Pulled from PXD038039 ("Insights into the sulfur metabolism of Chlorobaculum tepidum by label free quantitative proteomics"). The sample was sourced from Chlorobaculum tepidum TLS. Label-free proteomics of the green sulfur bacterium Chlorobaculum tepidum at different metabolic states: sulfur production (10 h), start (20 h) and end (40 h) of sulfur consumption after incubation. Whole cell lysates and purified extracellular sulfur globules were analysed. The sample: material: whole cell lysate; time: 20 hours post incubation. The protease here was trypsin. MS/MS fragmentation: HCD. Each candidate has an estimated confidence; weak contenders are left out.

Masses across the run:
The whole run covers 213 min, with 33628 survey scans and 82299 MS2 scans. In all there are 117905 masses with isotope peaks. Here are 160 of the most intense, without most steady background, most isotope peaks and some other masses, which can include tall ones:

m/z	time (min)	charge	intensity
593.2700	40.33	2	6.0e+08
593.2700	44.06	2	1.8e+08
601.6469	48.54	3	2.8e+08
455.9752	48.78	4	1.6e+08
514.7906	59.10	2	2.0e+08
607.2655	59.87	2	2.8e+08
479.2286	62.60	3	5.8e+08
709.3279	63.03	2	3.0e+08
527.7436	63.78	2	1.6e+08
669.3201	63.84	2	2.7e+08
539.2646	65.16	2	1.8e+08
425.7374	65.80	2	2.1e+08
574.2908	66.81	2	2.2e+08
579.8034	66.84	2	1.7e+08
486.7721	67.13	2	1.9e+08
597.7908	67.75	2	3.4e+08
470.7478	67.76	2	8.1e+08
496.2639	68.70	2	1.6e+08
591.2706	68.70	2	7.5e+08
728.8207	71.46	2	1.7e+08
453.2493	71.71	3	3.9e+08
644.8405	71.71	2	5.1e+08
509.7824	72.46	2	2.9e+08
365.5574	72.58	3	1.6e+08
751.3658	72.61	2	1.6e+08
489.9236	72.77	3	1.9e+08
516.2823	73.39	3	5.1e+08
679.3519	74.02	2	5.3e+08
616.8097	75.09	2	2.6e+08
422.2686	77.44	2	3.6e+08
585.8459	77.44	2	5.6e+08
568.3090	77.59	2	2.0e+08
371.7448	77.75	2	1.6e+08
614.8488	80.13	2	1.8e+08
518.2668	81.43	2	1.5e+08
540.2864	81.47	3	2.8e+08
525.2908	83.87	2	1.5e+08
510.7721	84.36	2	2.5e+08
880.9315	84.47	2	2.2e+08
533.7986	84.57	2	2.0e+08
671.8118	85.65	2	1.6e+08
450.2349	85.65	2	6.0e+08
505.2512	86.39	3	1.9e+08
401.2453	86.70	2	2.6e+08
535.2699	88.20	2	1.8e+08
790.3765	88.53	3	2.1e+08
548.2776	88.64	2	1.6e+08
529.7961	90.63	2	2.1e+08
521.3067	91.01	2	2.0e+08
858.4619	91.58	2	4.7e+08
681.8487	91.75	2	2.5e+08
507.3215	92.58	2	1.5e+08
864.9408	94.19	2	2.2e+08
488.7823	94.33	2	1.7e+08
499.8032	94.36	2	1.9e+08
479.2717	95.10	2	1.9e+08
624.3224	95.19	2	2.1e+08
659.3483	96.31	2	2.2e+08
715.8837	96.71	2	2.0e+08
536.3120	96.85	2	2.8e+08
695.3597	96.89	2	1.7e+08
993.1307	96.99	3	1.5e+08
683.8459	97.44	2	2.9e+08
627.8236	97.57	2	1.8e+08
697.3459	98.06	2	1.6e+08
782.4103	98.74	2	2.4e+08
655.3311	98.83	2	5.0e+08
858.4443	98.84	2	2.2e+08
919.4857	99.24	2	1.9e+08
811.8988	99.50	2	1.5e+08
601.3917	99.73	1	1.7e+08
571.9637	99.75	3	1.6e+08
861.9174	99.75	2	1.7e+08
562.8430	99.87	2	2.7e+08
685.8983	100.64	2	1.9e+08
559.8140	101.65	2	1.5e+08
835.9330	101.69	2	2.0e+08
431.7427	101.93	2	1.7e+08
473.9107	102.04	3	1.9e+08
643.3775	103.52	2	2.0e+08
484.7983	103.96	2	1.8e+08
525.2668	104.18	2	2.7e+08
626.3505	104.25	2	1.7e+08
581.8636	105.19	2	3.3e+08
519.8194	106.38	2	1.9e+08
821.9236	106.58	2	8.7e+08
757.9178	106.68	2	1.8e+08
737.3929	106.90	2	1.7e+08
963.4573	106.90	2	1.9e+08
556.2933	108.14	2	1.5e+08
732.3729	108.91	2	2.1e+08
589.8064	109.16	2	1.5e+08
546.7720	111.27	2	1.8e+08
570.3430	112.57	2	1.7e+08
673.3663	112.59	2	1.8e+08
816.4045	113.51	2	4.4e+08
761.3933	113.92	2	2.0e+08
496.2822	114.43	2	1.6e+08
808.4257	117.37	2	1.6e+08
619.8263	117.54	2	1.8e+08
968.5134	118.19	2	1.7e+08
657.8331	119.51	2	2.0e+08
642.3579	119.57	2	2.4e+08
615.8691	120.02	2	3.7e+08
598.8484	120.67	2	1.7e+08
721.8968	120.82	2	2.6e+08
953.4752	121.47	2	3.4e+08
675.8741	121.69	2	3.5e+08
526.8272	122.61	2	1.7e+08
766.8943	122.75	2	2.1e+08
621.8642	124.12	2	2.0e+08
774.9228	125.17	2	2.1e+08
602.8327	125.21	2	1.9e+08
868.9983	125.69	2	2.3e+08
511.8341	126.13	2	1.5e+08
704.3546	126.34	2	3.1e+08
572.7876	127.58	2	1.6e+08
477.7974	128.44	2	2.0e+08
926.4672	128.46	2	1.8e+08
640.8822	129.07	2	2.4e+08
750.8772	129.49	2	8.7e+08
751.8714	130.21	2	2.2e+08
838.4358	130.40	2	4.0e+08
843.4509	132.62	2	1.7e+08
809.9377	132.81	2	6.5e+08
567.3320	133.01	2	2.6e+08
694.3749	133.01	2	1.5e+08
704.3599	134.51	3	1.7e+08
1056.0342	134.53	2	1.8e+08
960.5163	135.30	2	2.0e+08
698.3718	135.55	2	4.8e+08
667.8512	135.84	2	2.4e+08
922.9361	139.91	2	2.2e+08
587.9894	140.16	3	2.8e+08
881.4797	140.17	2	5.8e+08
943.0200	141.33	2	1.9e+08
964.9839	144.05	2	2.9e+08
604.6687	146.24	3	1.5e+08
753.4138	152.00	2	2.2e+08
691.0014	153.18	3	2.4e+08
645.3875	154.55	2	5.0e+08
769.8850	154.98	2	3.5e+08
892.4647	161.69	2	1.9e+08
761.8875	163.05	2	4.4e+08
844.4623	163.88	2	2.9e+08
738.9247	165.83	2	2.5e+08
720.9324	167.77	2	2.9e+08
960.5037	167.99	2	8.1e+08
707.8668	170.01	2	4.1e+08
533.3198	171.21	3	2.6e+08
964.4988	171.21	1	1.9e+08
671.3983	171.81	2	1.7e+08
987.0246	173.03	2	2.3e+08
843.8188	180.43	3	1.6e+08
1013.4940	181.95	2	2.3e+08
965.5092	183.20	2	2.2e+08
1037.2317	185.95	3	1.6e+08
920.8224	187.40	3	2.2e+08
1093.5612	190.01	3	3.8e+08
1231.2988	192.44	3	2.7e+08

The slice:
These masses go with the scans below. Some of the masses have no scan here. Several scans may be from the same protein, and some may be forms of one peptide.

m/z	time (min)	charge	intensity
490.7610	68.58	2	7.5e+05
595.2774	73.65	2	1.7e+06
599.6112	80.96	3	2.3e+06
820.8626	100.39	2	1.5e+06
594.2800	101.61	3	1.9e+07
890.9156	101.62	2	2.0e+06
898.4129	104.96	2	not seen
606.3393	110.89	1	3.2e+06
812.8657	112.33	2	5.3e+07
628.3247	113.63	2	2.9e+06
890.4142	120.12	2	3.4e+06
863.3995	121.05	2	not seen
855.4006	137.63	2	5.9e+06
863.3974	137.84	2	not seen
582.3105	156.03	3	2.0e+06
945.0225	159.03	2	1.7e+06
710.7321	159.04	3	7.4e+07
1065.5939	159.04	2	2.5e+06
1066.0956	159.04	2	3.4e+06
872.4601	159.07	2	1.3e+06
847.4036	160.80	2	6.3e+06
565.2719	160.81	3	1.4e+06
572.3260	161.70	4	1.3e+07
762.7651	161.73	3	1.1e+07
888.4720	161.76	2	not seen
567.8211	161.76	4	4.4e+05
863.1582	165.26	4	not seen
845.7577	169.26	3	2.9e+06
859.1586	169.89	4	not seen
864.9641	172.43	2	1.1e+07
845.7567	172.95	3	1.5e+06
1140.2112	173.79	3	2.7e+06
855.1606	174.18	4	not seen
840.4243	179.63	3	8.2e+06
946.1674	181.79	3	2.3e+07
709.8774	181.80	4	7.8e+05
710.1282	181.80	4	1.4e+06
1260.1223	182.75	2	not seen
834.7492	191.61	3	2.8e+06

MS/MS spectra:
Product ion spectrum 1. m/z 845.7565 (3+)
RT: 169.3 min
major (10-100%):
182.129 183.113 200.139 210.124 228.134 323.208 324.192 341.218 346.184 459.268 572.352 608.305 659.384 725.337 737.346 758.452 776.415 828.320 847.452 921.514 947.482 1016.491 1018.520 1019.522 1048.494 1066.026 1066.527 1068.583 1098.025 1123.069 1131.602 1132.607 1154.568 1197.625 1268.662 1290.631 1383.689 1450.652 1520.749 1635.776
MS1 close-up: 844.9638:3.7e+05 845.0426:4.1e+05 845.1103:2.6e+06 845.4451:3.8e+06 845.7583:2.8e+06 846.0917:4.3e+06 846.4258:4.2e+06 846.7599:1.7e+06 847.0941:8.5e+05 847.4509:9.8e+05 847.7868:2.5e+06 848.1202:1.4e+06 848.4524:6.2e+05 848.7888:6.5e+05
Interpretation: QVIVAEM(+15.99)LDHDAEFYVSIIGNR, 0.99
Source protein: Citrate lyase, subunit1 (CT1089, Q8KDG1)
Fragment annotation: a2 (200.139), b2-H2O (210.124), b2 (228.134), b3-H2O (323.208), b3-NH3 (324.192), b3 (341.218), y3 (346.184), y4 (459.268), y5 (572.352), y6 (659.384), b13-H2O²⁺ (725.337), y7 (758.452), y8 (921.514), y18-CH4SO²⁺ (1016.491), y18²⁺ (1048.494), y19-CH4SO²⁺ (1066.026), y19-CH4SO²⁺ isotope (1066.527), y9 (1068.583), y19²⁺ (1098.025), y20²⁺ (1154.568), y10 (1197.625), y11 (1268.662), y12 (1383.689), b13-NH3 (1450.652), y13 (1520.749), y14 (1635.776)

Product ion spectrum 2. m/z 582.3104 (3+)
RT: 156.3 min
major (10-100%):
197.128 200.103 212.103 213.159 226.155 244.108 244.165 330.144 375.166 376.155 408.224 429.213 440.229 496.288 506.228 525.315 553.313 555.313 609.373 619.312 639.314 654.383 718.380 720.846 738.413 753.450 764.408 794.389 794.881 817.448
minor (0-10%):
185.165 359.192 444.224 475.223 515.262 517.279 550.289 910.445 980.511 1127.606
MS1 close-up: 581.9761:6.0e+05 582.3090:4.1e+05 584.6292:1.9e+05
Interpretation: WGIPVPNYVVIM(+15.99)DPK selected as M+1, 0.99
Source protein: Citrate lyase, subunit1 (CT1089, Q8KDG1)
Fragment annotation: internal VI-CO (185.165), internal PV (197.128), internal PN (212.103), internal VI (213.159), y2-H2O (226.155), b2 (244.108), y2 (244.165), y3 (359.192), internal PNY (375.166), internal IM(+15.99)D (376.155), internal PVPN (408.224), internal VIM(+15.99)D (475.223), y4 (506.228), a5 (525.315), b5 (553.313), y5-CH4SO (555.313), y5 (619.312), y6-CH4SO (654.383), y6 (718.380), y7-CH4SO (753.450), b7 (764.408), y7 (817.448), b8-NH3 (910.445), y8 (980.511), y10-CH4SO (1127.606)

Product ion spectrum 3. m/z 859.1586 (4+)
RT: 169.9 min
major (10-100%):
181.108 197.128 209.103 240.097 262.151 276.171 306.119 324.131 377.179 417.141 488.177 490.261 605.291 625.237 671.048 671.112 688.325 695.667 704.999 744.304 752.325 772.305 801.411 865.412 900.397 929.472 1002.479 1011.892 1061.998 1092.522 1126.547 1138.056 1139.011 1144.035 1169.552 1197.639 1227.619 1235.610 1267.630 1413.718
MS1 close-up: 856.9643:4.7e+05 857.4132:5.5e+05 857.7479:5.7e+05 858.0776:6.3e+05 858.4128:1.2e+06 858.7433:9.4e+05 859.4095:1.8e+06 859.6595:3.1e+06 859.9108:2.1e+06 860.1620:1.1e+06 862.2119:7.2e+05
Interpretation: HADWDFKPVSEIGRPFTEAEQQIM(+15.99)DIDSR, 0.99
Source protein: Citrate lyase, subunit1 (CT1089, Q8KDG1)
Fragment annotation: a2 (181.108), internal PV (197.128), b2 (209.103), y2 (262.151), internal FK (276.171), b3-H2O (306.119), b3 (324.131), y3 (377.179), internal DWD (417.141), internal ADWD (488.177), y4 (490.261), y5 (605.291), b5 (625.237), y6-CH4SO (688.325), b18³⁺ (704.999), y6 (752.325), b6 (772.305), y7-CH4SO (801.411), y7 (865.412), b7 (900.397), y8-CH4SO (929.472), b19²⁺ (1092.522), y20²⁺ (1169.552), y22-CH4SO²⁺ (1235.610), y22²⁺ (1267.630)

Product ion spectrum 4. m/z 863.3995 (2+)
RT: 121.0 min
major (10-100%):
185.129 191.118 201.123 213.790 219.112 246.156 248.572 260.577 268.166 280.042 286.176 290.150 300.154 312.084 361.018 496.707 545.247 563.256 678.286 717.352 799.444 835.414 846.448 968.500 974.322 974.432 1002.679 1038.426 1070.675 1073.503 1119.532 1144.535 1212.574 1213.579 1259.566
Interpretation: FAALDAVM(+15.99)NVDW(+15.99)DAR, 0.75
Source protein: Citrate lyase, subunit1 (CT1089, Q8KDG1), if the peptide is right
Fragment annotation: internal AL (185.129), a2 (191.118), b2 (219.112), y2 (246.156), b3 (290.150), internal ALD (300.154), y4-H2O (545.247), y4 (563.256), y5 (678.286), y8-CH4SO (974.432), y8 (1038.426), y9-CH4SO (1073.503), y10-CH4SO (1144.535), y11-CH4SO (1259.566)

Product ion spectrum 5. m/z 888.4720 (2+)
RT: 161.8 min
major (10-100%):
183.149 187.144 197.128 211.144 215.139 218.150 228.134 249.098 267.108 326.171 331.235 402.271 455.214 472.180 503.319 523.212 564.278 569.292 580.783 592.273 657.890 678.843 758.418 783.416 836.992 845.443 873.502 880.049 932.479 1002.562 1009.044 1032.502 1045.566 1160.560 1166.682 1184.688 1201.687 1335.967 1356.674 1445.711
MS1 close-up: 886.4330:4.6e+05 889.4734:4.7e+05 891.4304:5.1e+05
Interpretation: PLDEHPTIEQLTALAK, 0.90
Source protein: Citrate lyase, subunit1 (CT1089, Q8KDG1)
Fragment annotation: a2 (183.149), internal TI-CO (187.144), internal TI-H2O (197.128), b2 (211.144), internal TI (215.139), y2 (218.150), internal EH-H2O (249.098), internal EH (267.108), b3 (326.171), y3 (331.235), y4 (402.271), b4 (455.214), y5 (503.319), a5 (564.278), internal PTIEQ (569.292), b10²⁺ (580.783), b5 (592.273), b12-H2O²⁺ (678.843), y14²⁺ (783.416), y8 (873.502), b9 (1032.502), b10 (1160.560), y11-H2O (1166.682), y11 (1184.688), b12-H2O (1356.674)

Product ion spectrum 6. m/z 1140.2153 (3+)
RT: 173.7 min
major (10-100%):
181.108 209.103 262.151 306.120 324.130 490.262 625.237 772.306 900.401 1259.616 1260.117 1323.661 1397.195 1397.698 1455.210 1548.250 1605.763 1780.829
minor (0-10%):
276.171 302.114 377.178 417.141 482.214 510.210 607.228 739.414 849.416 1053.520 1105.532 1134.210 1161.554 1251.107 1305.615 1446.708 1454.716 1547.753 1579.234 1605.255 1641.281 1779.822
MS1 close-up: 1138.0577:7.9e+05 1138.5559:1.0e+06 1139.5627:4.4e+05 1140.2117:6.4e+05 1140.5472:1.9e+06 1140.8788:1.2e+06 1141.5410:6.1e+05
Interpretation: HADWDFKPVSEIGRPFTEAEQQIMDIDSR selected as M+1, 0.99
Source protein: Citrate lyase, subunit1 (CT1089, Q8KDG1)
Fragment annotation: a2 (181.108), b2 (209.103), y2 (262.151), internal FK (276.171), internal DW (302.114), b3-H2O (306.120), b3 (324.130), y3 (377.178), internal DWD (417.141), a4 (482.214), y4 (490.262), b4 (510.210), b5-H2O (607.228), b5 (625.237), b6 (772.306), y7 (849.416), b7 (900.401), y18²⁺ (1053.520), y9 (1105.532), prec-NH3³⁺ (1134.210), y20²⁺ (1161.554), y22-NH3²⁺ (1251.107), y22²⁺ (1259.616), y22²⁺ isotope (1260.117), y11 (1305.615), y23²⁺ (1323.661), y24²⁺ (1397.195), y24²⁺ isotope (1397.698), y25²⁺ (1454.716), y25²⁺ isotope (1455.210), y26²⁺ (1547.753), y26²⁺ isotope (1548.250), y27²⁺ (1605.255), y27²⁺ isotope (1605.763), y15 (1779.822), y15 isotope (1780.829)

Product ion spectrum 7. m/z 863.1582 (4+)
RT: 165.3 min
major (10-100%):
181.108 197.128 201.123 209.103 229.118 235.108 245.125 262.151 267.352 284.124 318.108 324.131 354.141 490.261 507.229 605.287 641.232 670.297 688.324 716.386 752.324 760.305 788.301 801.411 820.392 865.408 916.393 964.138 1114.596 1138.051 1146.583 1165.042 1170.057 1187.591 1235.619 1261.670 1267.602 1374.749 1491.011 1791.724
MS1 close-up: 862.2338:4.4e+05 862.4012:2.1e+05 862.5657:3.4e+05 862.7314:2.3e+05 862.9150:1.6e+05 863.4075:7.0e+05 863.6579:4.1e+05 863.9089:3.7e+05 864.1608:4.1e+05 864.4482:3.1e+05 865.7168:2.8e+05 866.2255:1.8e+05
Interpretation: HADW(+15.99)DFKPVSEIGRPFTEAEQQIM(+15.99)DIDSR, 0.40
Source protein: Citrate lyase, subunit1 (CT1089, Q8KDG1), if the peptide is right
Fragment annotation: a2 (181.108), internal PV (197.128), internal DI-CO (201.123), b2 (209.103), internal DI (229.118), y2-NH3 (245.125), y2 (262.151), internal DW(+15.99) (318.108), b3 (324.131), y4 (490.261), b8²⁺ (507.229), y5 (605.287), b5 (641.232), y6-CH4SO (688.324), y6 (752.324), a6 (760.305), b6 (788.301), y7-CH4SO (801.411), y7 (865.408), b7 (916.393), b20²⁺ (1165.042), y22-CH4SO²⁺ (1235.619), y22²⁺ (1267.602)

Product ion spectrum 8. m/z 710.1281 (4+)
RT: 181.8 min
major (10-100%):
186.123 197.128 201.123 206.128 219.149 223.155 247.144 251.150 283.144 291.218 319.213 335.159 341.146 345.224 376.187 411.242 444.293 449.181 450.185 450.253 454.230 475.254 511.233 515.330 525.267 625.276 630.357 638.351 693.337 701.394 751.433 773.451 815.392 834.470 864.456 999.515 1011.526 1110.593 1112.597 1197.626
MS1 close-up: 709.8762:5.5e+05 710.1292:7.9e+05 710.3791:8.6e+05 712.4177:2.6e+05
Interpretation: FVEVPGGEIALLTAGGGASVFYADAVVAR selected as M+1, 0.99
Source protein: Citrate lyase, subunit1 (CT1089, Q8KDG1)
Fragment annotation: internal VP (197.128), a2 (219.149), b2 (247.144), internal PGGE (341.146), y3 (345.224), b3 (376.187), y4 (444.293), internal PGGEI (454.230), b4 (475.254), y5 (515.330), internal PGGEIA (525.267), y6 (630.357), y7 (701.394), b8 (815.392), y8 (864.456), b10 (999.515), y9 (1011.526), y10 (1110.593), b11 (1112.597), y11 (1197.626)

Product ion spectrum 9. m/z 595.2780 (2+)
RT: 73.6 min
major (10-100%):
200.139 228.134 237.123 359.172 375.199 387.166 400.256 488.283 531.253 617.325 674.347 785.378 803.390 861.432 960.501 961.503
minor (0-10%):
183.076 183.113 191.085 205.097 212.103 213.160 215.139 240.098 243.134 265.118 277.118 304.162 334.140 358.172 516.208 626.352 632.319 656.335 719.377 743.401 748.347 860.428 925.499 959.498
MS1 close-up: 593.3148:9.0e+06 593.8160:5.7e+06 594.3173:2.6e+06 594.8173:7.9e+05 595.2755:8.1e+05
Interpretation: (-18.01)-EAGFEGEIAER, 0.75
Source protein: Citrate lyase, subunit1 (CT1089, Q8KDG1), if the peptide is right
Fragment annotation: b2 (183.076), internal GF (205.097), a3 (212.103), internal EI-CO (215.139), b3 (240.098), internal EI (243.134), internal FE (277.118), y2 (304.162), internal GFE (334.140), y3-NH3 (358.172), a4 (359.172), y3 (375.199), b4 (387.166), y4 (488.283), b5 (516.208), y10-NH3²⁺ (531.253), y5 (617.325), y6-H2O (656.335), y6 (674.347), y7-H2O (785.378), y7 (803.390)

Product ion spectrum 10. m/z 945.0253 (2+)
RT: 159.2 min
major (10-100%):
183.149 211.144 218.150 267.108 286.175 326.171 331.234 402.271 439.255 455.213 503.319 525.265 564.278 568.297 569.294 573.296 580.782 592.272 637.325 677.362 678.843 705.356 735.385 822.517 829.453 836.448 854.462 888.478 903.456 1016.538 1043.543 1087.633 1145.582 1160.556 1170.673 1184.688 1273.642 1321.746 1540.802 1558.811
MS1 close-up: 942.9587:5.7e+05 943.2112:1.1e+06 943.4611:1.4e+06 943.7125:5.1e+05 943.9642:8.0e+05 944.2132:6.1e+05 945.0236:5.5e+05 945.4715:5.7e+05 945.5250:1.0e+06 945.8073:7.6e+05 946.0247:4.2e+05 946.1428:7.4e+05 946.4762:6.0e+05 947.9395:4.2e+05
Relative to scan 5, the neutral mass is about 113.11 Da heavier. Recurring here: scan 5's y2, y3, y4, y5 and y11. Moved by the same mass, divided by the ion's charge: scan 5's b10 to 1273.642 (b11 here), b10²⁺ to 637.325 (b11²⁺ here).
Interpretation: IPLDEHPTIEQLTALAK, 0.99
Source protein: Citrate lyase, subunit1 (CT1089, Q8KDG1)
Fragment annotation: a2 (183.149), b2 (211.144), y2 (218.150), internal EH (267.108), internal LTA (286.175), internal PLD (326.171), y3 (331.234), y4 (402.271), b4 (439.255), internal PLDE (455.213), y5 (503.319), b5 (568.297), internal PTIEQ (569.294), b10²⁺ (573.296), internal PLDEH (592.272), b11²⁺ (637.325), a6 (677.362), b6 (705.356), b13-H2O²⁺ (735.385), b15²⁺ (836.448), y16²⁺ (888.478), b8 (903.456), b9 (1016.538), y10 (1087.633), b10 (1145.582), y11 (1184.688), b11 (1273.642), y12 (1321.746), b14-H2O (1540.802), b14 (1558.811)

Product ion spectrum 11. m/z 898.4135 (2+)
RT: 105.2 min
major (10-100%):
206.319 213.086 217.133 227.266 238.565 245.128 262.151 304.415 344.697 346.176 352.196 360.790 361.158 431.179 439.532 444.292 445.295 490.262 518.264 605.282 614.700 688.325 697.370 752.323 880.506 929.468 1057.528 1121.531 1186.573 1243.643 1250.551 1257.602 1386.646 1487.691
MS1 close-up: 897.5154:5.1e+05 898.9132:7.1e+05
Against scan 3, this peptide measures about 1637.79 Da lighter. Recurring here: scan 3's y2, y4, y5 and y6.
Interpretation: PFTEAEQQIM(+15.99)DIDSR, 0.99
Source protein: Citrate lyase, subunit1 (CT1089, Q8KDG1)
Fragment annotation: a2 (217.133), b2 (245.128), y2 (262.151), b3 (346.176), internal TEAE (431.179), y4 (490.262), y5 (605.282), y6-CH4SO (688.325), y6 (752.323), y8-CH4SO (929.468), y9-CH4SO (1057.528), y9 (1121.531), y10-CH4SO (1186.573), y11-CH4SO (1257.602), y12-CH4SO (1386.646), y13-CH4SO (1487.691)

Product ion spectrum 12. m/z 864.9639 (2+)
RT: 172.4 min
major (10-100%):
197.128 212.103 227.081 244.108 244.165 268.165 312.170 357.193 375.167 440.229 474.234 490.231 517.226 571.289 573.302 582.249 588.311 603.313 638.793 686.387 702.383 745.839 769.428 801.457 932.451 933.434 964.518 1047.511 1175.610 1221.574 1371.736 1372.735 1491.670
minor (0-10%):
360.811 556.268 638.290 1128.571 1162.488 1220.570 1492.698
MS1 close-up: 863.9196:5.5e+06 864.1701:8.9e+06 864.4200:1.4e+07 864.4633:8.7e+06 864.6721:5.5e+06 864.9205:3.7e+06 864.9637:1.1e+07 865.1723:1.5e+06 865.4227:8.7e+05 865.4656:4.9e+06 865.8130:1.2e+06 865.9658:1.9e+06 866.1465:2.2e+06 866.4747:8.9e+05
Interpretation: WGIPVPNYVVIMDPK selected as M+1, 0.99
Source protein: Citrate lyase, subunit1 (CT1089, Q8KDG1)
Fragment annotation: b2 (244.108), y2 (244.165), internal GIP (268.165), b3 (357.193), internal PNY (375.167), internal VPNY (474.234), y4 (490.231), internal PVPNY (571.289), internal PNYVV (573.302), y10²⁺ (588.311), y5 (603.313), internal PNYVVI (686.387), y6 (702.383), y7 (801.457), y8 (964.518), y10 (1175.610), y12 (1371.736), y12 isotope (1372.735)

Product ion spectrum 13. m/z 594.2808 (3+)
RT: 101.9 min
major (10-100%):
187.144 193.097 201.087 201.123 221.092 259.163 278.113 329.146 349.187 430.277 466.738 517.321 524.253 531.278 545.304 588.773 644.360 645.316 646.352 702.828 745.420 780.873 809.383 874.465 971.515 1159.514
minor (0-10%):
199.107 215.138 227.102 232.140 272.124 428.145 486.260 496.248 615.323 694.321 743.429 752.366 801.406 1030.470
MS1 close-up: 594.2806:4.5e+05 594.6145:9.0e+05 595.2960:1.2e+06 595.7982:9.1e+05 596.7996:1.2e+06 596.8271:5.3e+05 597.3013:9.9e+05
Interpretation: YGGVDIEDNWDSVRR, 0.99
Source protein: Citrate lyase, subunit1 (CT1089, Q8KDG1)
Fragment annotation: a2 (193.097), b2 (221.092), y4²⁺ (259.163), internal GVD (272.124), b3 (278.113), internal GGVD (329.146), y7²⁺ (466.738), y4 (517.321), y8²⁺ (524.253), y9²⁺ (588.773), y5-NH3 (615.323), y10²⁺ (645.316), y11-NH3²⁺ (694.321), y11²⁺ (702.828), y12²⁺ (752.366), y13²⁺ (780.873), y6-NH3 (801.406), y14²⁺ (809.383), y8-NH3 (1030.470), y9-NH3 (1159.514)

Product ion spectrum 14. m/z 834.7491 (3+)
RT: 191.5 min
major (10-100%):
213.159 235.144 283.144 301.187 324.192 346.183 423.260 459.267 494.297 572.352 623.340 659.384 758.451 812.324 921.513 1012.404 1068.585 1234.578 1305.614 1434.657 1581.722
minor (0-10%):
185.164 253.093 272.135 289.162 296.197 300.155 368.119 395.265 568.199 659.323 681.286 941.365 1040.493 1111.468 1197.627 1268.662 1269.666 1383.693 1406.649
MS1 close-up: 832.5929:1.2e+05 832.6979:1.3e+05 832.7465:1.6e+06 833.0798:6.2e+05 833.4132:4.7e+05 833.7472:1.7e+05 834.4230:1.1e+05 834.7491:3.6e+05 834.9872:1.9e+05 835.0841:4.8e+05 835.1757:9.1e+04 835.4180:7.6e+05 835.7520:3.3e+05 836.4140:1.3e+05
Compared with scan 1, the neutral mass is about 33.02 Da lighter. The peaks in common include scan 1's y5, y6, y7, y8, y9, y10, y11 and y12.
Interpretation: (-17.03)-QVIVAEMLDHDAEFYVSIIGNR, 0.99
Source protein: Citrate lyase, subunit1 (CT1089, Q8KDG1)
Fragment annotation: internal VI-CO (185.164), internal VI (213.159), internal DH (253.093), y2-NH3 (272.135), y2 (289.162), a3 (296.197), internal VAE (300.155), b3 (324.192), y3 (346.183), internal DHD (368.119), a4 (395.265), b4 (423.260), y4 (459.267), b5 (494.297), y5 (572.352), b6 (623.340), y6 (659.384), y7 (758.451), y8 (921.513), y18²⁺ (1040.493), y9 (1068.585), y10 (1197.627), b11 (1234.578), y11 (1268.662), y11 isotope (1269.666), b12 (1305.614), y12 (1383.693), b13 (1434.657), b14 (1581.722)

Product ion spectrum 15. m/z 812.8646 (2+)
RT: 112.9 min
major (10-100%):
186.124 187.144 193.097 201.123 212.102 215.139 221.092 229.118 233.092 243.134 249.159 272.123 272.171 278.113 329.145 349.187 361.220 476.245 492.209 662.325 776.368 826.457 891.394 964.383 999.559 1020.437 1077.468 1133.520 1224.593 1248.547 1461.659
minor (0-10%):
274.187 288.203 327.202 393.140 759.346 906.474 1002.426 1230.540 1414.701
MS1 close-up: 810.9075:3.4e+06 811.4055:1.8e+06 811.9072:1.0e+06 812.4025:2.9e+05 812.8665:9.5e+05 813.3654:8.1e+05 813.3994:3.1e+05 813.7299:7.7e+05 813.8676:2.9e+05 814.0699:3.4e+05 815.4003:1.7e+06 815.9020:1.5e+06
Against scan 13, the neutral mass is about 156.11 Da lighter. The peaks in common include that scan's b2 and b3. Moved by the same mass: that scan's y4 to 361.220 (y3 here).
Interpretation: YGGVDIEDNWDSVR, 0.99
Source protein: Citrate lyase, subunit1 (CT1089, Q8KDG1)
Fragment annotation: a2 (193.097), internal DI-CO (201.123), internal IE-CO (215.139), b2 (221.092), internal DI (229.118), internal IE (243.134), internal GVD (272.123), y2 (274.187), b3 (278.113), internal GGVD (329.145), y3 (361.220), y4 (476.245), b5 (492.209), y5 (662.325), y6-NH3 (759.346), y6 (776.368), y7 (891.394), y8-H2O (1002.426), y8 (1020.437), y9 (1133.520), y10-H2O (1230.540), y10 (1248.547), y13 (1461.659)

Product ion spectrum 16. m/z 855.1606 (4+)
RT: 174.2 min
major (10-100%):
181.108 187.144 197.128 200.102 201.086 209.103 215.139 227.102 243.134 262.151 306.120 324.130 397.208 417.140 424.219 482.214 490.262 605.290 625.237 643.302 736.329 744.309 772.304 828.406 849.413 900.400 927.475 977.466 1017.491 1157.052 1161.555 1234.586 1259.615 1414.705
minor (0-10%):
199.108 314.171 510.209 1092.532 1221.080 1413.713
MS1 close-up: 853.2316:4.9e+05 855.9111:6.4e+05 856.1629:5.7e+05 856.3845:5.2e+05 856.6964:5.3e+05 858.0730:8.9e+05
Compared with scan 3, the neutral mass is about 15.99 Da lighter. Shared peaks include that scan's b3, b5, b6, b7, b19²⁺, y2, y4 and y5. Shifted by that mass, divided by the ion's charge: that scan's y6 to 736.329, y7 to 849.413, y20²⁺ to 1161.555, y22²⁺ to 1259.615.
Interpretation: HADWDFKPVSEIGRPFTEAEQQIMDIDSR, 0.99
Source protein: Citrate lyase, subunit1 (CT1089, Q8KDG1)
Fragment annotation: a2 (181.108), internal PV (197.128), internal EA (201.086), b2 (209.103), internal EI-CO (215.139), internal EI (243.134), y2 (262.151), b3-H2O (306.120), b3 (324.130), internal DWD (417.140), a4 (482.214), y4 (490.262), b4 (510.209), y5 (605.290), b5 (625.237), y6 (736.329), a6 (744.309), b6 (772.304), y7 (849.413), b7 (900.400), y8 (977.466), b19²⁺ (1092.532), b20²⁺ (1157.052), y20²⁺ (1161.555), b21²⁺ (1221.080), y22²⁺ (1259.615)

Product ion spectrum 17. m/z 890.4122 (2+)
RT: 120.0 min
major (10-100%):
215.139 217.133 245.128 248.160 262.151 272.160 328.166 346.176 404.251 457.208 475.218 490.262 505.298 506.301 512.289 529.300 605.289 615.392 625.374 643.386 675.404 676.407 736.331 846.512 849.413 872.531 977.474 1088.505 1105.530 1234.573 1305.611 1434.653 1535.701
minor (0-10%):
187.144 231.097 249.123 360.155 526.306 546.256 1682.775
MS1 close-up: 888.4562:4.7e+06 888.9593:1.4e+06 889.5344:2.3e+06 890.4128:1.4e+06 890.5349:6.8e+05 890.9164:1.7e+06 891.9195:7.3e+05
Against scan 11, this peptide measures about 16.00 Da lighter. The peaks in common include scan 11's b2, b3, y2, y4 and y5. Moved by the same mass: that scan's y6 to 736.331, y9 to 1105.530.
Interpretation: PFTEAEQQIMDIDSR, 0.99
Source protein: Citrate lyase, subunit1 (CT1089, Q8KDG1)
Fragment annotation: a2 (217.133), internal TE (231.097), b2 (245.128), internal FT (249.123), y2 (262.151), b3-H2O (328.166), b3 (346.176), y3-NH3 (360.155), b4-H2O (457.208), b4 (475.218), y4 (490.262), b5 (546.256), y5 (605.289), y6 (736.331), y7 (849.413), y8 (977.474), y9-NH3 (1088.505), y9 (1105.530), y10 (1234.573), y11 (1305.611), y12 (1434.653), y13 (1535.701), y14 (1682.775)

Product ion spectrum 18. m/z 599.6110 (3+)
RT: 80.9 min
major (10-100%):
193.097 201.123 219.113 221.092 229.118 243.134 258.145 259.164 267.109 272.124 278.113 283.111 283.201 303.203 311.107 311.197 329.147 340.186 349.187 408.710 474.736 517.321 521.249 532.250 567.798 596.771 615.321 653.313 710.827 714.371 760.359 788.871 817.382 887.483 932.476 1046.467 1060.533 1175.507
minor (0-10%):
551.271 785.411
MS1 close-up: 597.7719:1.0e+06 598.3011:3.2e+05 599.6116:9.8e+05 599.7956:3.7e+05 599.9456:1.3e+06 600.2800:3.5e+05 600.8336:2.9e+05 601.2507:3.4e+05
Compared with scan 13, this peptide measures about 15.99 Da heavier. Recurring here: that scan's b2, b3, y4 and y4²⁺. Moved by the same mass, divided by the ion's charge: scan 13's y7²⁺ to 474.736, y8²⁺ to 532.250, y9²⁺ to 596.771, y10²⁺ to 653.313, y11²⁺ to 710.827.
Interpretation: YGGVDIEDNW(+15.99)DSVRR, 0.75
Source protein: Citrate lyase, subunit1 (CT1089, Q8KDG1), if the peptide is right
Fragment annotation: a2 (193.097), internal DI-CO (201.123), b2 (221.092), internal DI (229.118), internal IE (243.134), y4²⁺ (259.164), internal GVD (272.124), b3 (278.113), internal GGVD (329.147), y6-H2O²⁺ (408.710), y7²⁺ (474.736), y4 (517.321), y8²⁺ (532.250), y9²⁺ (596.771), y5-NH3 (615.321), y10²⁺ (653.313), y11²⁺ (710.827), y12²⁺ (760.359), y13²⁺ (788.871), y14²⁺ (817.382), y8-NH3 (1046.467), y9-NH3 (1175.507)

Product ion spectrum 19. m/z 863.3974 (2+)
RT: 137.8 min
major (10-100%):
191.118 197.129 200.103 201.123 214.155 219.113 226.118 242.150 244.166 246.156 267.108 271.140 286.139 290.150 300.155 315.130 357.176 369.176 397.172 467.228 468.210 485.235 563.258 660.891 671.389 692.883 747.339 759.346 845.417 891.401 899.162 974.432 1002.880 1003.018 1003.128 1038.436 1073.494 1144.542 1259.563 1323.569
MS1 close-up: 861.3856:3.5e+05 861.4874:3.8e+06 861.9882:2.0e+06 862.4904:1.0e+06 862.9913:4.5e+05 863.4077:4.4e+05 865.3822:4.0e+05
Interpretation: FAALDAVM(+15.99)NVDW(+15.99)DAR, 0.75
Source protein: Citrate lyase, subunit1 (CT1089, Q8KDG1), if the peptide is right
Fragment annotation: a2 (191.118), b2 (219.113), y2 (246.156), internal DAV (286.139), b3 (290.150), internal ALD (300.155), y4 (563.258), y6-H2O (759.346), y7 (891.401), y8-CH4SO (974.432), y8 (1038.436), y10-CH4SO (1144.542), y11-CH4SO (1259.563), y11 (1323.569)

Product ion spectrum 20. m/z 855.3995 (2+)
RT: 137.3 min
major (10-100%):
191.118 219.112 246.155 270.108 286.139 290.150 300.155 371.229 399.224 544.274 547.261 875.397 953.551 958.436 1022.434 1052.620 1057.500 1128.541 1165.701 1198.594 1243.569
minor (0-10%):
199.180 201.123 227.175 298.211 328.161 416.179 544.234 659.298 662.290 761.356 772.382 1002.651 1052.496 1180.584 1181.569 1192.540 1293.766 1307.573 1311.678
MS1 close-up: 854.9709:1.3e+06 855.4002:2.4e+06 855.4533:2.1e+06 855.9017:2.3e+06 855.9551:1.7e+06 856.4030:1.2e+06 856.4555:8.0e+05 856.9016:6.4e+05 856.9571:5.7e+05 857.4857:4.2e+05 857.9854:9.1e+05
Interpretation: FAALDAVM(+15.99)NVDWDAR, 0.99
Source protein: Citrate lyase, subunit1 (CT1089, Q8KDG1)
Fragment annotation: a2 (191.118), b2 (219.112), y2 (246.155), b3 (290.150), internal ALD (300.155), y4 (547.261), y5 (662.290), y6 (761.356), y7 (875.397), y8-CH4SO (958.436), y8 (1022.434), y9-CH4SO (1057.500), y10-CH4SO (1128.541), y10 (1192.540), y11-CH4SO (1243.569), y11 (1307.573)
Probably co-isolated: VADIIPDLTIDNGPEK (2+), giving b3 (286.139), b4 (399.224), y5 (544.274), y6 (659.298), y7 (772.382), y11 (1198.594), y12 (1311.678)

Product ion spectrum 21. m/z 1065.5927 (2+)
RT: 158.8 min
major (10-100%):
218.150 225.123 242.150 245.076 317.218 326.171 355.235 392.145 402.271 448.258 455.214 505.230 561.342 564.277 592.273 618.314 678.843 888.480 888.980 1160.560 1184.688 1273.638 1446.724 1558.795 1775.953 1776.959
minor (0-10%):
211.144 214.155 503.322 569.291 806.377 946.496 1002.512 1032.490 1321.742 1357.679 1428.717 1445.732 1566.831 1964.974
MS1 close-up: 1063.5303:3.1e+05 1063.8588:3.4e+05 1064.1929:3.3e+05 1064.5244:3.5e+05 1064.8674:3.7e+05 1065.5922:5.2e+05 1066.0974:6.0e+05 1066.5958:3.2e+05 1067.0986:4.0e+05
Compared with scan 10, the neutral mass is about 241.13 Da heavier. The two peak together, so the shorter may have broken off the longer in the ion source. Recurring here: scan 10's y2, y4, y5, y11, y12 and y16²⁺. Moved by the same mass: that scan's b6 to 946.496 (b8 here).
Interpretation: IQIPLDEHPTIEQLTALAK, 0.90
Source protein: Citrate lyase, subunit1 (CT1089, Q8KDG1)
Fragment annotation: a2 (214.155), y2 (218.150), b2-NH3 (225.123), b2 (242.150), internal PLD (326.171), b3 (355.235), y4 (402.271), internal PLDE (455.214), y5 (503.322), internal PTIEQ (569.291), internal PLDEH (592.273), y16²⁺ (888.480), y16²⁺ isotope (888.980), b8 (946.496), y11 (1184.688), y12 (1321.742), y16 (1775.953)

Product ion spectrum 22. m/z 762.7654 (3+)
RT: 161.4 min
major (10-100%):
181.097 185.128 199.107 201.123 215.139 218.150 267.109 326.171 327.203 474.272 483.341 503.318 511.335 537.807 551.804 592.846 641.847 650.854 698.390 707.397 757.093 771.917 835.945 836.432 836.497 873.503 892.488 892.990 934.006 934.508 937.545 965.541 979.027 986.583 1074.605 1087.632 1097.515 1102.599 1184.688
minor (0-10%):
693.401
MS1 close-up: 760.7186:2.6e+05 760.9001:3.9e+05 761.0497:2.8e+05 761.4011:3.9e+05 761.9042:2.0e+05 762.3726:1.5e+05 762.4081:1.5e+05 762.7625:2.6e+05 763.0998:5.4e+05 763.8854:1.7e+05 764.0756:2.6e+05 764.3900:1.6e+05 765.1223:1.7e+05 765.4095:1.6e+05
Compared with scan 21, this peptide measures about 156.10 Da heavier. The peaks in common include that scan's y2, y5 and y11. Moved by the same mass: scan 21's b3 to 511.335 (b4 here), b8 to 1102.599 (b9 here).
Interpretation: RIQIPLDEHPTIEQLTALAK, 0.99
Source protein: Citrate lyase, subunit1 (CT1089, Q8KDG1)
Fragment annotation: internal PT-H2O (181.097), internal AL (185.128), internal PT (199.107), y2-NH3 (201.123), internal TI (215.139), y2 (218.150), internal EH (267.109), internal PLD (326.171), b8-H2O²⁺ (474.272), a4 (483.341), y5 (503.318), b4 (511.335), b9²⁺ (551.804), y11²⁺ (592.846), b11-H2O²⁺ (641.847), b11²⁺ (650.854), b12-H2O²⁺ (698.390), b12²⁺ (707.397), prec-NH3³⁺ (757.093), b13²⁺ (771.917), b14²⁺ (835.945), b7 (836.497), y8 (873.503), b15²⁺ (892.488), b15²⁺ isotope (892.990), b16-H2O²⁺ (934.006), b16-H2O²⁺ isotope (934.508), a8 (937.545), b8 (965.541), y9 (986.583), a9 (1074.605), y10 (1087.632), b9 (1102.599), y11 (1184.688)

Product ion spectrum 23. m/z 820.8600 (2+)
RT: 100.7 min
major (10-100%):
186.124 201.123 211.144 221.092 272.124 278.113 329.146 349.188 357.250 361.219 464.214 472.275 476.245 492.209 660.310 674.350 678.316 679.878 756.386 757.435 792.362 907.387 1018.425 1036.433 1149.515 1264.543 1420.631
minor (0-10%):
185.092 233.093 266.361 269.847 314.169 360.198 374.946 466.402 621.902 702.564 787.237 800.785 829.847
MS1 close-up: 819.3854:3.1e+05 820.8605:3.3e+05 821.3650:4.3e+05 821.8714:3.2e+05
Compared with scan 15, this peptide measures about 15.99 Da heavier. The peaks in common include that scan's b2, b3, b5, y3 and y4. Shifted by that mass: scan 15's y5 to 678.316, y6 to 792.362, y7 to 907.387, y8 to 1036.433, y9 to 1149.515.
Interpretation: YGGVDIEDNW(+15.99)DSVR, 0.90
Source protein: Citrate lyase, subunit1 (CT1089, Q8KDG1)
Fragment annotation: b2 (221.092), internal GVD (272.124), b3 (278.113), internal GGVD (329.146), y3 (361.219), a5 (464.214), y4 (476.245), b5 (492.209), y5-H2O (660.310), y5 (678.316), y6 (792.362), y7 (907.387), y8-H2O (1018.425), y8 (1036.433), y9 (1149.515), y10 (1264.543), y12 (1420.631)

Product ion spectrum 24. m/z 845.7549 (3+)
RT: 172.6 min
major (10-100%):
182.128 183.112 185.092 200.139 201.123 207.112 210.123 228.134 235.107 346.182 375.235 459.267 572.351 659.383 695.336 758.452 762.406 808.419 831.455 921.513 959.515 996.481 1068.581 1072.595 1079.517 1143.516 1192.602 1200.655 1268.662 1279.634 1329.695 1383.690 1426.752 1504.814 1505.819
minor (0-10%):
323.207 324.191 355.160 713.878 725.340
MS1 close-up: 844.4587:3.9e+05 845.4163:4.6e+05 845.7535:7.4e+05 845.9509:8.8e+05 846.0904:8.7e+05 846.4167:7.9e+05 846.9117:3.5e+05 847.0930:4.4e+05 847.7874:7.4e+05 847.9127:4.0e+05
Same precursor as scan 1, but 3 min later. The peaks in common include that scan's y4, y5, y6, y7, y8, y9, y11 and y12.
Interpretation: QVIVAEM(+15.99)LDHDAEFYVSIIGNR, 0.90
Source protein: Citrate lyase, subunit1 (CT1089, Q8KDG1)
Fragment annotation: a2 (200.139), b2-H2O (210.123), b2 (228.134), b3-H2O (323.207), b3-NH3 (324.191), y3 (346.182), y4 (459.267), y5 (572.351), y6 (659.383), b13-H2O²⁺ (725.340), y7 (758.452), y8 (921.513), y9 (1068.581), y11 (1268.662), y12 (1383.690)

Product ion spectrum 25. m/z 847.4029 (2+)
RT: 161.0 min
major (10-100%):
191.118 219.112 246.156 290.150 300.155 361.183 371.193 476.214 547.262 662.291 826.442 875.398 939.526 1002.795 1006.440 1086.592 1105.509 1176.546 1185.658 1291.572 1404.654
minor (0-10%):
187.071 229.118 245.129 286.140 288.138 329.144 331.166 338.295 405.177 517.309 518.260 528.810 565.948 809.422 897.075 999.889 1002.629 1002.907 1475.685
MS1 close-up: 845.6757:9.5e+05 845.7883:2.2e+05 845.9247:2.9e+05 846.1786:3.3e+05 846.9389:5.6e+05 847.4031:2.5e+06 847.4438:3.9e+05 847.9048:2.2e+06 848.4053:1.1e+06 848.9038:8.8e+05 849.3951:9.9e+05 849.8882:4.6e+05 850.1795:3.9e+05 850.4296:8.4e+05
Compared with scan 20, this peptide measures about 15.99 Da lighter. The peaks in common include that scan's b2, b3, y2, y4, y5 and y7. Shifted by that mass: that scan's y8 to 1006.440, y10 to 1176.546, y11 to 1291.572.
Interpretation: FAALDAVMNVDWDAR, 0.99
Source protein: Citrate lyase, subunit1 (CT1089, Q8KDG1)
Fragment annotation: internal DA (187.071), a2 (191.118), b2 (219.112), internal LD (229.118), y2 (246.156), internal DAV (286.140), b3 (290.150), internal ALD (300.155), internal NVD (329.144), y3 (361.183), internal AALD (371.193), b5 (518.260), y4 (547.262), y5 (662.291), y7 (875.398), y8 (1006.440), y9 (1105.509), y10 (1176.546), y11 (1291.572), y12 (1404.654), y13 (1475.685)
Probably co-isolated: YGVGMVFLPPDLTQR (2+), giving y4 (517.309), y7 (826.442), y8 (939.526), y9 (1086.592), y10 (1185.658)

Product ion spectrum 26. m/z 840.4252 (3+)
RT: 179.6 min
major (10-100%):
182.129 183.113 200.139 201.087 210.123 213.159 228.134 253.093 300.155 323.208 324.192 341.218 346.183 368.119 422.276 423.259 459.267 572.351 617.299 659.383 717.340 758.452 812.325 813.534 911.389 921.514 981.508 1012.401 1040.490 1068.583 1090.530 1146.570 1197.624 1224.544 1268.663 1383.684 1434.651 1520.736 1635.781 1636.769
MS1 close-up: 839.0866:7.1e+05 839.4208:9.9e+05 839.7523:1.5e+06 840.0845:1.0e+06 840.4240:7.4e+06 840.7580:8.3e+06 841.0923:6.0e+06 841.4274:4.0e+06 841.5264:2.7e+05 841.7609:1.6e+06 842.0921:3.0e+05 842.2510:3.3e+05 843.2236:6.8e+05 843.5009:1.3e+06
Relative to scan 24, this peptide measures about 15.99 Da lighter. Shared peaks include that scan's y4, y5, y6, y7, y8, y9, y11 and y12.
Interpretation: QVIVAEMLDHDAEFYVSIIGNR, 0.99
Source protein: Citrate lyase, subunit1 (CT1089, Q8KDG1)
Fragment annotation: a2 (200.139), internal AE (201.087), b2-H2O (210.123), internal VI (213.159), b2 (228.134), internal DH (253.093), internal VAE (300.155), b3-H2O (323.208), b3-NH3 (324.192), b3 (341.218), y3 (346.183), internal DHD (368.119), b4-H2O (422.276), b4-NH3 (423.259), y4 (459.267), y5 (572.351), b11-H2O²⁺ (617.299), y6 (659.383), b13-H2O²⁺ (717.340), y7 (758.452), y8 (921.514), b9-H2O (981.508), y18²⁺ (1040.490), y9 (1068.583), y20²⁺ (1146.570), y10 (1197.624), y11 (1268.663), y12 (1383.684), b13-NH3 (1434.651), y13 (1520.736), y14 (1635.781)

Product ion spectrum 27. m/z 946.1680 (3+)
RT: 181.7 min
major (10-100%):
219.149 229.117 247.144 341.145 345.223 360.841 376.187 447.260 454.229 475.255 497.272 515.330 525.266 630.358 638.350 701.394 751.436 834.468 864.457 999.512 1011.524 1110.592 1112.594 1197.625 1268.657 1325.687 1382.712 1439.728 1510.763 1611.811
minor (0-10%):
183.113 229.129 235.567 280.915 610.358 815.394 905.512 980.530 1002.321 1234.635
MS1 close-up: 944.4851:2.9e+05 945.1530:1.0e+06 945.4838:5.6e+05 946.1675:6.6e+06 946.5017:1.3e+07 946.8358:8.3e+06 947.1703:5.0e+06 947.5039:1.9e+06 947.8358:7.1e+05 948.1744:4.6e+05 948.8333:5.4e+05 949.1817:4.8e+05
Interpretation: FVEVPGGEIALLTAGGGASVFYADAVVAR, 0.99
Source protein: Citrate lyase, subunit1 (CT1089, Q8KDG1)
Fragment annotation: a2 (219.149), internal VE (229.117), b2 (247.144), internal PGGE (341.145), y3 (345.223), b3 (376.187), a4 (447.260), internal PGGEI (454.229), b4 (475.255), y5 (515.330), internal PGGEIA (525.266), y6 (630.358), y7 (701.394), b8 (815.394), y8 (864.457), b10 (999.512), y9 (1011.524), y10 (1110.592), b11 (1112.594), y11 (1197.625), y12 (1268.657), y13 (1325.687), y14 (1382.712), y15 (1439.728), y16 (1510.763), y17 (1611.811)

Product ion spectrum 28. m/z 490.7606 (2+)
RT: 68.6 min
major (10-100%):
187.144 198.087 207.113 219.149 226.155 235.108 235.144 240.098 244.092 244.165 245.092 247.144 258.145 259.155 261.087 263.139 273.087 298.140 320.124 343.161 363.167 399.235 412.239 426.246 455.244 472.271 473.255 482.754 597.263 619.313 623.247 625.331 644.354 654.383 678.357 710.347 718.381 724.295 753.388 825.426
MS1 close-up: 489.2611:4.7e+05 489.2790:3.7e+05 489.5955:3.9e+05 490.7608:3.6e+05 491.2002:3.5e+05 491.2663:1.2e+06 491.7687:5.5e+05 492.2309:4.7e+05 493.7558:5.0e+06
Interpretation: YVVIM(+15.99)DPK, 0.55
Source protein: Citrate lyase, subunit1 (CT1089, Q8KDG1), if the peptide is right
Fragment annotation: y2-H2O (226.155), a2 (235.144), y2 (244.165), b2 (263.139), y5 (619.313), y6-CH4SO (654.383), y6 (718.381)

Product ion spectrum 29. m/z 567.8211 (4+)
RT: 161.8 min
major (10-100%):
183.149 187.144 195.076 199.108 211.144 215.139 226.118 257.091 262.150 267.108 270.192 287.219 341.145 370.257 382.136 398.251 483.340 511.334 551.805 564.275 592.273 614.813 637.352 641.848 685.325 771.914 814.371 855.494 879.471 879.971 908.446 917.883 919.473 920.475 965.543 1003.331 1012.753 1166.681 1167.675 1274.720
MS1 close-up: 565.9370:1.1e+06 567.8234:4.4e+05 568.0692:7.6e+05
Interpretation: RIQIPLDEHPT(-18.01)IEQLTALAK, 0.20; RIQIPLDEHPTIEQLT(-18.01)ALAK, 0.15
Source protein: Citrate lyase, subunit1 (CT1089, Q8KDG1), if the peptide is right
Fragment annotation for the first candidate: b2 (270.192), a3 (370.257), internal DEH (382.136), b3 (398.251), a4 (483.340), b4 (511.334), b9²⁺ (551.805), internal PLDEH (592.273), b11²⁺ (641.848), y8-H2O (855.494), y16²⁺ (879.471), y16²⁺ isotope (879.971), b8 (965.543), y11 (1166.681), y11 isotope (1167.675)

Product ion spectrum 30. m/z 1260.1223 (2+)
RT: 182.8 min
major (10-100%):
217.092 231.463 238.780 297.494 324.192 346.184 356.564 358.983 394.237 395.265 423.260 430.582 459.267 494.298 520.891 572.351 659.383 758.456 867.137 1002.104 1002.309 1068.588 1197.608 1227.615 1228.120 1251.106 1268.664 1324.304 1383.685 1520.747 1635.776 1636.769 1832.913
The same neutral mass as scan 26, in a different charge state, but 3 min later. Recurring here: scan 26's y5, y6, y7, y9, y11, y12, y13 and y14.
Interpretation: QVIVAEMLDHDAEFYVSIIGNR, 0.90
Source protein: Citrate lyase, subunit1 (CT1089, Q8KDG1)
Fragment annotation: b3-NH3 (324.192), y3 (346.184), b4-NH3 (423.260), y4 (459.267), b5-NH3 (494.298), y5 (572.351), y6 (659.383), y7 (758.456), y9 (1068.588), y11 (1268.664), y12 (1383.685), y13 (1520.747), y14 (1635.776), y14 isotope (1636.769)

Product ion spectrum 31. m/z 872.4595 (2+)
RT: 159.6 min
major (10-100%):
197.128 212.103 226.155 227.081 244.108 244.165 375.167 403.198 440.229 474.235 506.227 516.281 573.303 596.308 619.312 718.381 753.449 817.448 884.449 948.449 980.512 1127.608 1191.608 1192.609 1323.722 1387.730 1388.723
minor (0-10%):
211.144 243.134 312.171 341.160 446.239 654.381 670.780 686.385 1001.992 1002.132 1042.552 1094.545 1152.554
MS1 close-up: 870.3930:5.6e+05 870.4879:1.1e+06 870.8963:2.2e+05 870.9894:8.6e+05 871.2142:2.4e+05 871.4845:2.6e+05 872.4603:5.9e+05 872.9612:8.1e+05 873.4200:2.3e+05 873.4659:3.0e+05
Interpretation: WGIPVPNYVVIM(+15.99)DPK, 0.99
Source protein: Citrate lyase, subunit1 (CT1089, Q8KDG1)
Fragment annotation: y2-H2O (226.155), b2 (244.108), y2 (244.165), internal PNY (375.167), internal VPNY (474.235), y4 (506.227), internal PNYVV (573.303), y10²⁺ (596.308), y5 (619.312), y6-CH4SO (654.381), internal PNYVVI (686.385), y6 (718.381), y7-CH4SO (753.449), y7 (817.448), y8 (980.512), y9 (1094.545), y10-CH4SO (1127.608), y10 (1191.608), y10 isotope (1192.609), y12-CH4SO (1323.722), y12 (1387.730), y12 isotope (1388.723)

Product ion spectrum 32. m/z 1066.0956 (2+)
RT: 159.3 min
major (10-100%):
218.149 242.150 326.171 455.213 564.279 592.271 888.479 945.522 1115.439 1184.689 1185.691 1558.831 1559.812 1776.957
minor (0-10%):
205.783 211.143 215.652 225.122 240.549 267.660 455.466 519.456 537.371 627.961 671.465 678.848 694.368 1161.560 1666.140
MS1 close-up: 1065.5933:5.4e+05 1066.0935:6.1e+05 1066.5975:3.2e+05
Interpretation: IQIPLDEHPTIEQLTALAK selected as M+1, 0.60
Source protein: Citrate lyase, subunit1 (CT1089, Q8KDG1), if the peptide is right
Fragment annotation: internal IP (211.143), y2 (218.149), b2-NH3 (225.122), b2 (242.150), internal PLD (326.171), internal PLDE (455.213), b10-NH3²⁺ (564.279), internal PLDEH (592.271), y16²⁺ (888.479), y11 (1184.689), y11 isotope (1185.691)

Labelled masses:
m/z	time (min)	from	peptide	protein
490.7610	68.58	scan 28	YVVIM(+15.99)DPK (uncertain)	Citrate lyase, subunit1 (Q8KDG1), if the peptide is right
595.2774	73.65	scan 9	(-18.01)-EAGFEGEIAER (uncertain)	Citrate lyase, subunit1 (Q8KDG1), if the peptide is right
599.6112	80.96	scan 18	YGGVDIEDNW(+15.99)DSVRR (uncertain)	Citrate lyase, subunit1 (Q8KDG1), if the peptide is right
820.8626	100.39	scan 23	YGGVDIEDNW(+15.99)DSVR	Citrate lyase, subunit1 (Q8KDG1)
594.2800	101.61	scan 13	YGGVDIEDNWDSVRR	Citrate lyase, subunit1 (Q8KDG1)
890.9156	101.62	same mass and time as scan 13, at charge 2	YGGVDIEDNWDSVRR	Citrate lyase, subunit1 (Q8KDG1)
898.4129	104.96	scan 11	PFTEAEQQIM(+15.99)DIDSR	Citrate lyase, subunit1 (Q8KDG1)
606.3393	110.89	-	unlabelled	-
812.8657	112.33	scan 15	YGGVDIEDNWDSVR	Citrate lyase, subunit1 (Q8KDG1)
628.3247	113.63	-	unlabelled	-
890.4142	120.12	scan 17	PFTEAEQQIMDIDSR	Citrate lyase, subunit1 (Q8KDG1)
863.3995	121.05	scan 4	FAALDAVM(+15.99)NVDW(+15.99)DAR (uncertain)	Citrate lyase, subunit1 (Q8KDG1), if the peptide is right
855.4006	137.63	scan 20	FAALDAVM(+15.99)NVDWDAR	Citrate lyase, subunit1 (Q8KDG1)
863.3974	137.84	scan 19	FAALDAVM(+15.99)NVDW(+15.99)DAR (uncertain)	Citrate lyase, subunit1 (Q8KDG1), if the peptide is right
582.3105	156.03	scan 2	WGIPVPNYVVIM(+15.99)DPK selected as M+1	Citrate lyase, subunit1 (Q8KDG1)
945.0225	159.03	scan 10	IPLDEHPTIEQLTALAK	Citrate lyase, subunit1 (Q8KDG1)
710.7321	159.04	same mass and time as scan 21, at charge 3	IQIPLDEHPTIEQLTALAK	Citrate lyase, subunit1 (Q8KDG1)
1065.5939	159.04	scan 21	IQIPLDEHPTIEQLTALAK	Citrate lyase, subunit1 (Q8KDG1)
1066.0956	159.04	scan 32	IQIPLDEHPTIEQLTALAK selected as M+1 (uncertain)	Citrate lyase, subunit1 (Q8KDG1), if the peptide is right
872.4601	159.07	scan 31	WGIPVPNYVVIM(+15.99)DPK	Citrate lyase, subunit1 (Q8KDG1)
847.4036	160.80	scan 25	FAALDAVMNVDWDAR	Citrate lyase, subunit1 (Q8KDG1)
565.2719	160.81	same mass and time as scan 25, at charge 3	FAALDAVMNVDWDAR	Citrate lyase, subunit1 (Q8KDG1)
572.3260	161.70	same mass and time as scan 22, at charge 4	RIQIPLDEHPTIEQLTALAK	Citrate lyase, subunit1 (Q8KDG1)
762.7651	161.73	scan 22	RIQIPLDEHPTIEQLTALAK	Citrate lyase, subunit1 (Q8KDG1)
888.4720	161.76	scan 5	PLDEHPTIEQLTALAK	Citrate lyase, subunit1 (Q8KDG1)
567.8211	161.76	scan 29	RIQIPLDEHPT(-18.01)IEQLTALAK (only a guess)	Citrate lyase, subunit1 (Q8KDG1), if the peptide is right
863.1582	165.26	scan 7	HADW(+15.99)DFKPVSEIGRPFTEAEQQIM(+15.99)DIDSR (only a guess)	Citrate lyase, subunit1 (Q8KDG1), if the peptide is right
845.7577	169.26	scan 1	QVIVAEM(+15.99)LDHDAEFYVSIIGNR	Citrate lyase, subunit1 (Q8KDG1)
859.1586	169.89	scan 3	HADWDFKPVSEIGRPFTEAEQQIM(+15.99)DIDSR	Citrate lyase, subunit1 (Q8KDG1)
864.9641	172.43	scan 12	WGIPVPNYVVIMDPK selected as M+1	Citrate lyase, subunit1 (Q8KDG1)
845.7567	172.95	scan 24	QVIVAEM(+15.99)LDHDAEFYVSIIGNR	Citrate lyase, subunit1 (Q8KDG1)
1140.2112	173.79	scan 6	HADWDFKPVSEIGRPFTEAEQQIMDIDSR selected as M+1	Citrate lyase, subunit1 (Q8KDG1)
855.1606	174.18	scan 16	HADWDFKPVSEIGRPFTEAEQQIMDIDSR	Citrate lyase, subunit1 (Q8KDG1)
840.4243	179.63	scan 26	QVIVAEMLDHDAEFYVSIIGNR	Citrate lyase, subunit1 (Q8KDG1)
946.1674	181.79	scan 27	FVEVPGGEIALLTAGGGASVFYADAVVAR	Citrate lyase, subunit1 (Q8KDG1)
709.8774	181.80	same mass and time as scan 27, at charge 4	FVEVPGGEIALLTAGGGASVFYADAVVAR	Citrate lyase, subunit1 (Q8KDG1)
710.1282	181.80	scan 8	FVEVPGGEIALLTAGGGASVFYADAVVAR selected as M+1	Citrate lyase, subunit1 (Q8KDG1)
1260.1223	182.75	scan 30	QVIVAEMLDHDAEFYVSIIGNR	Citrate lyase, subunit1 (Q8KDG1)
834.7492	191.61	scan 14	(-17.03)-QVIVAEMLDHDAEFYVSIIGNR	Citrate lyase, subunit1 (Q8KDG1)

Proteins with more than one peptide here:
- Scans 1, 2, 3, 5, 6, 8, 10, 11, 12, 13, 14, 15, 16, 17, 20, 21, 22, 23, 24, 25, 26, 27, 30 and 31: 12 peptides of Citrate lyase, subunit1 (CT1089, Q8KDG1). These scans cover residues 16-30, 92-113, 123-156, 201-215, 218-246 and 253-281 of its 398 residues. Scans 4, 7, 9, 18, 19, 28, 29 and 32 may belong here too.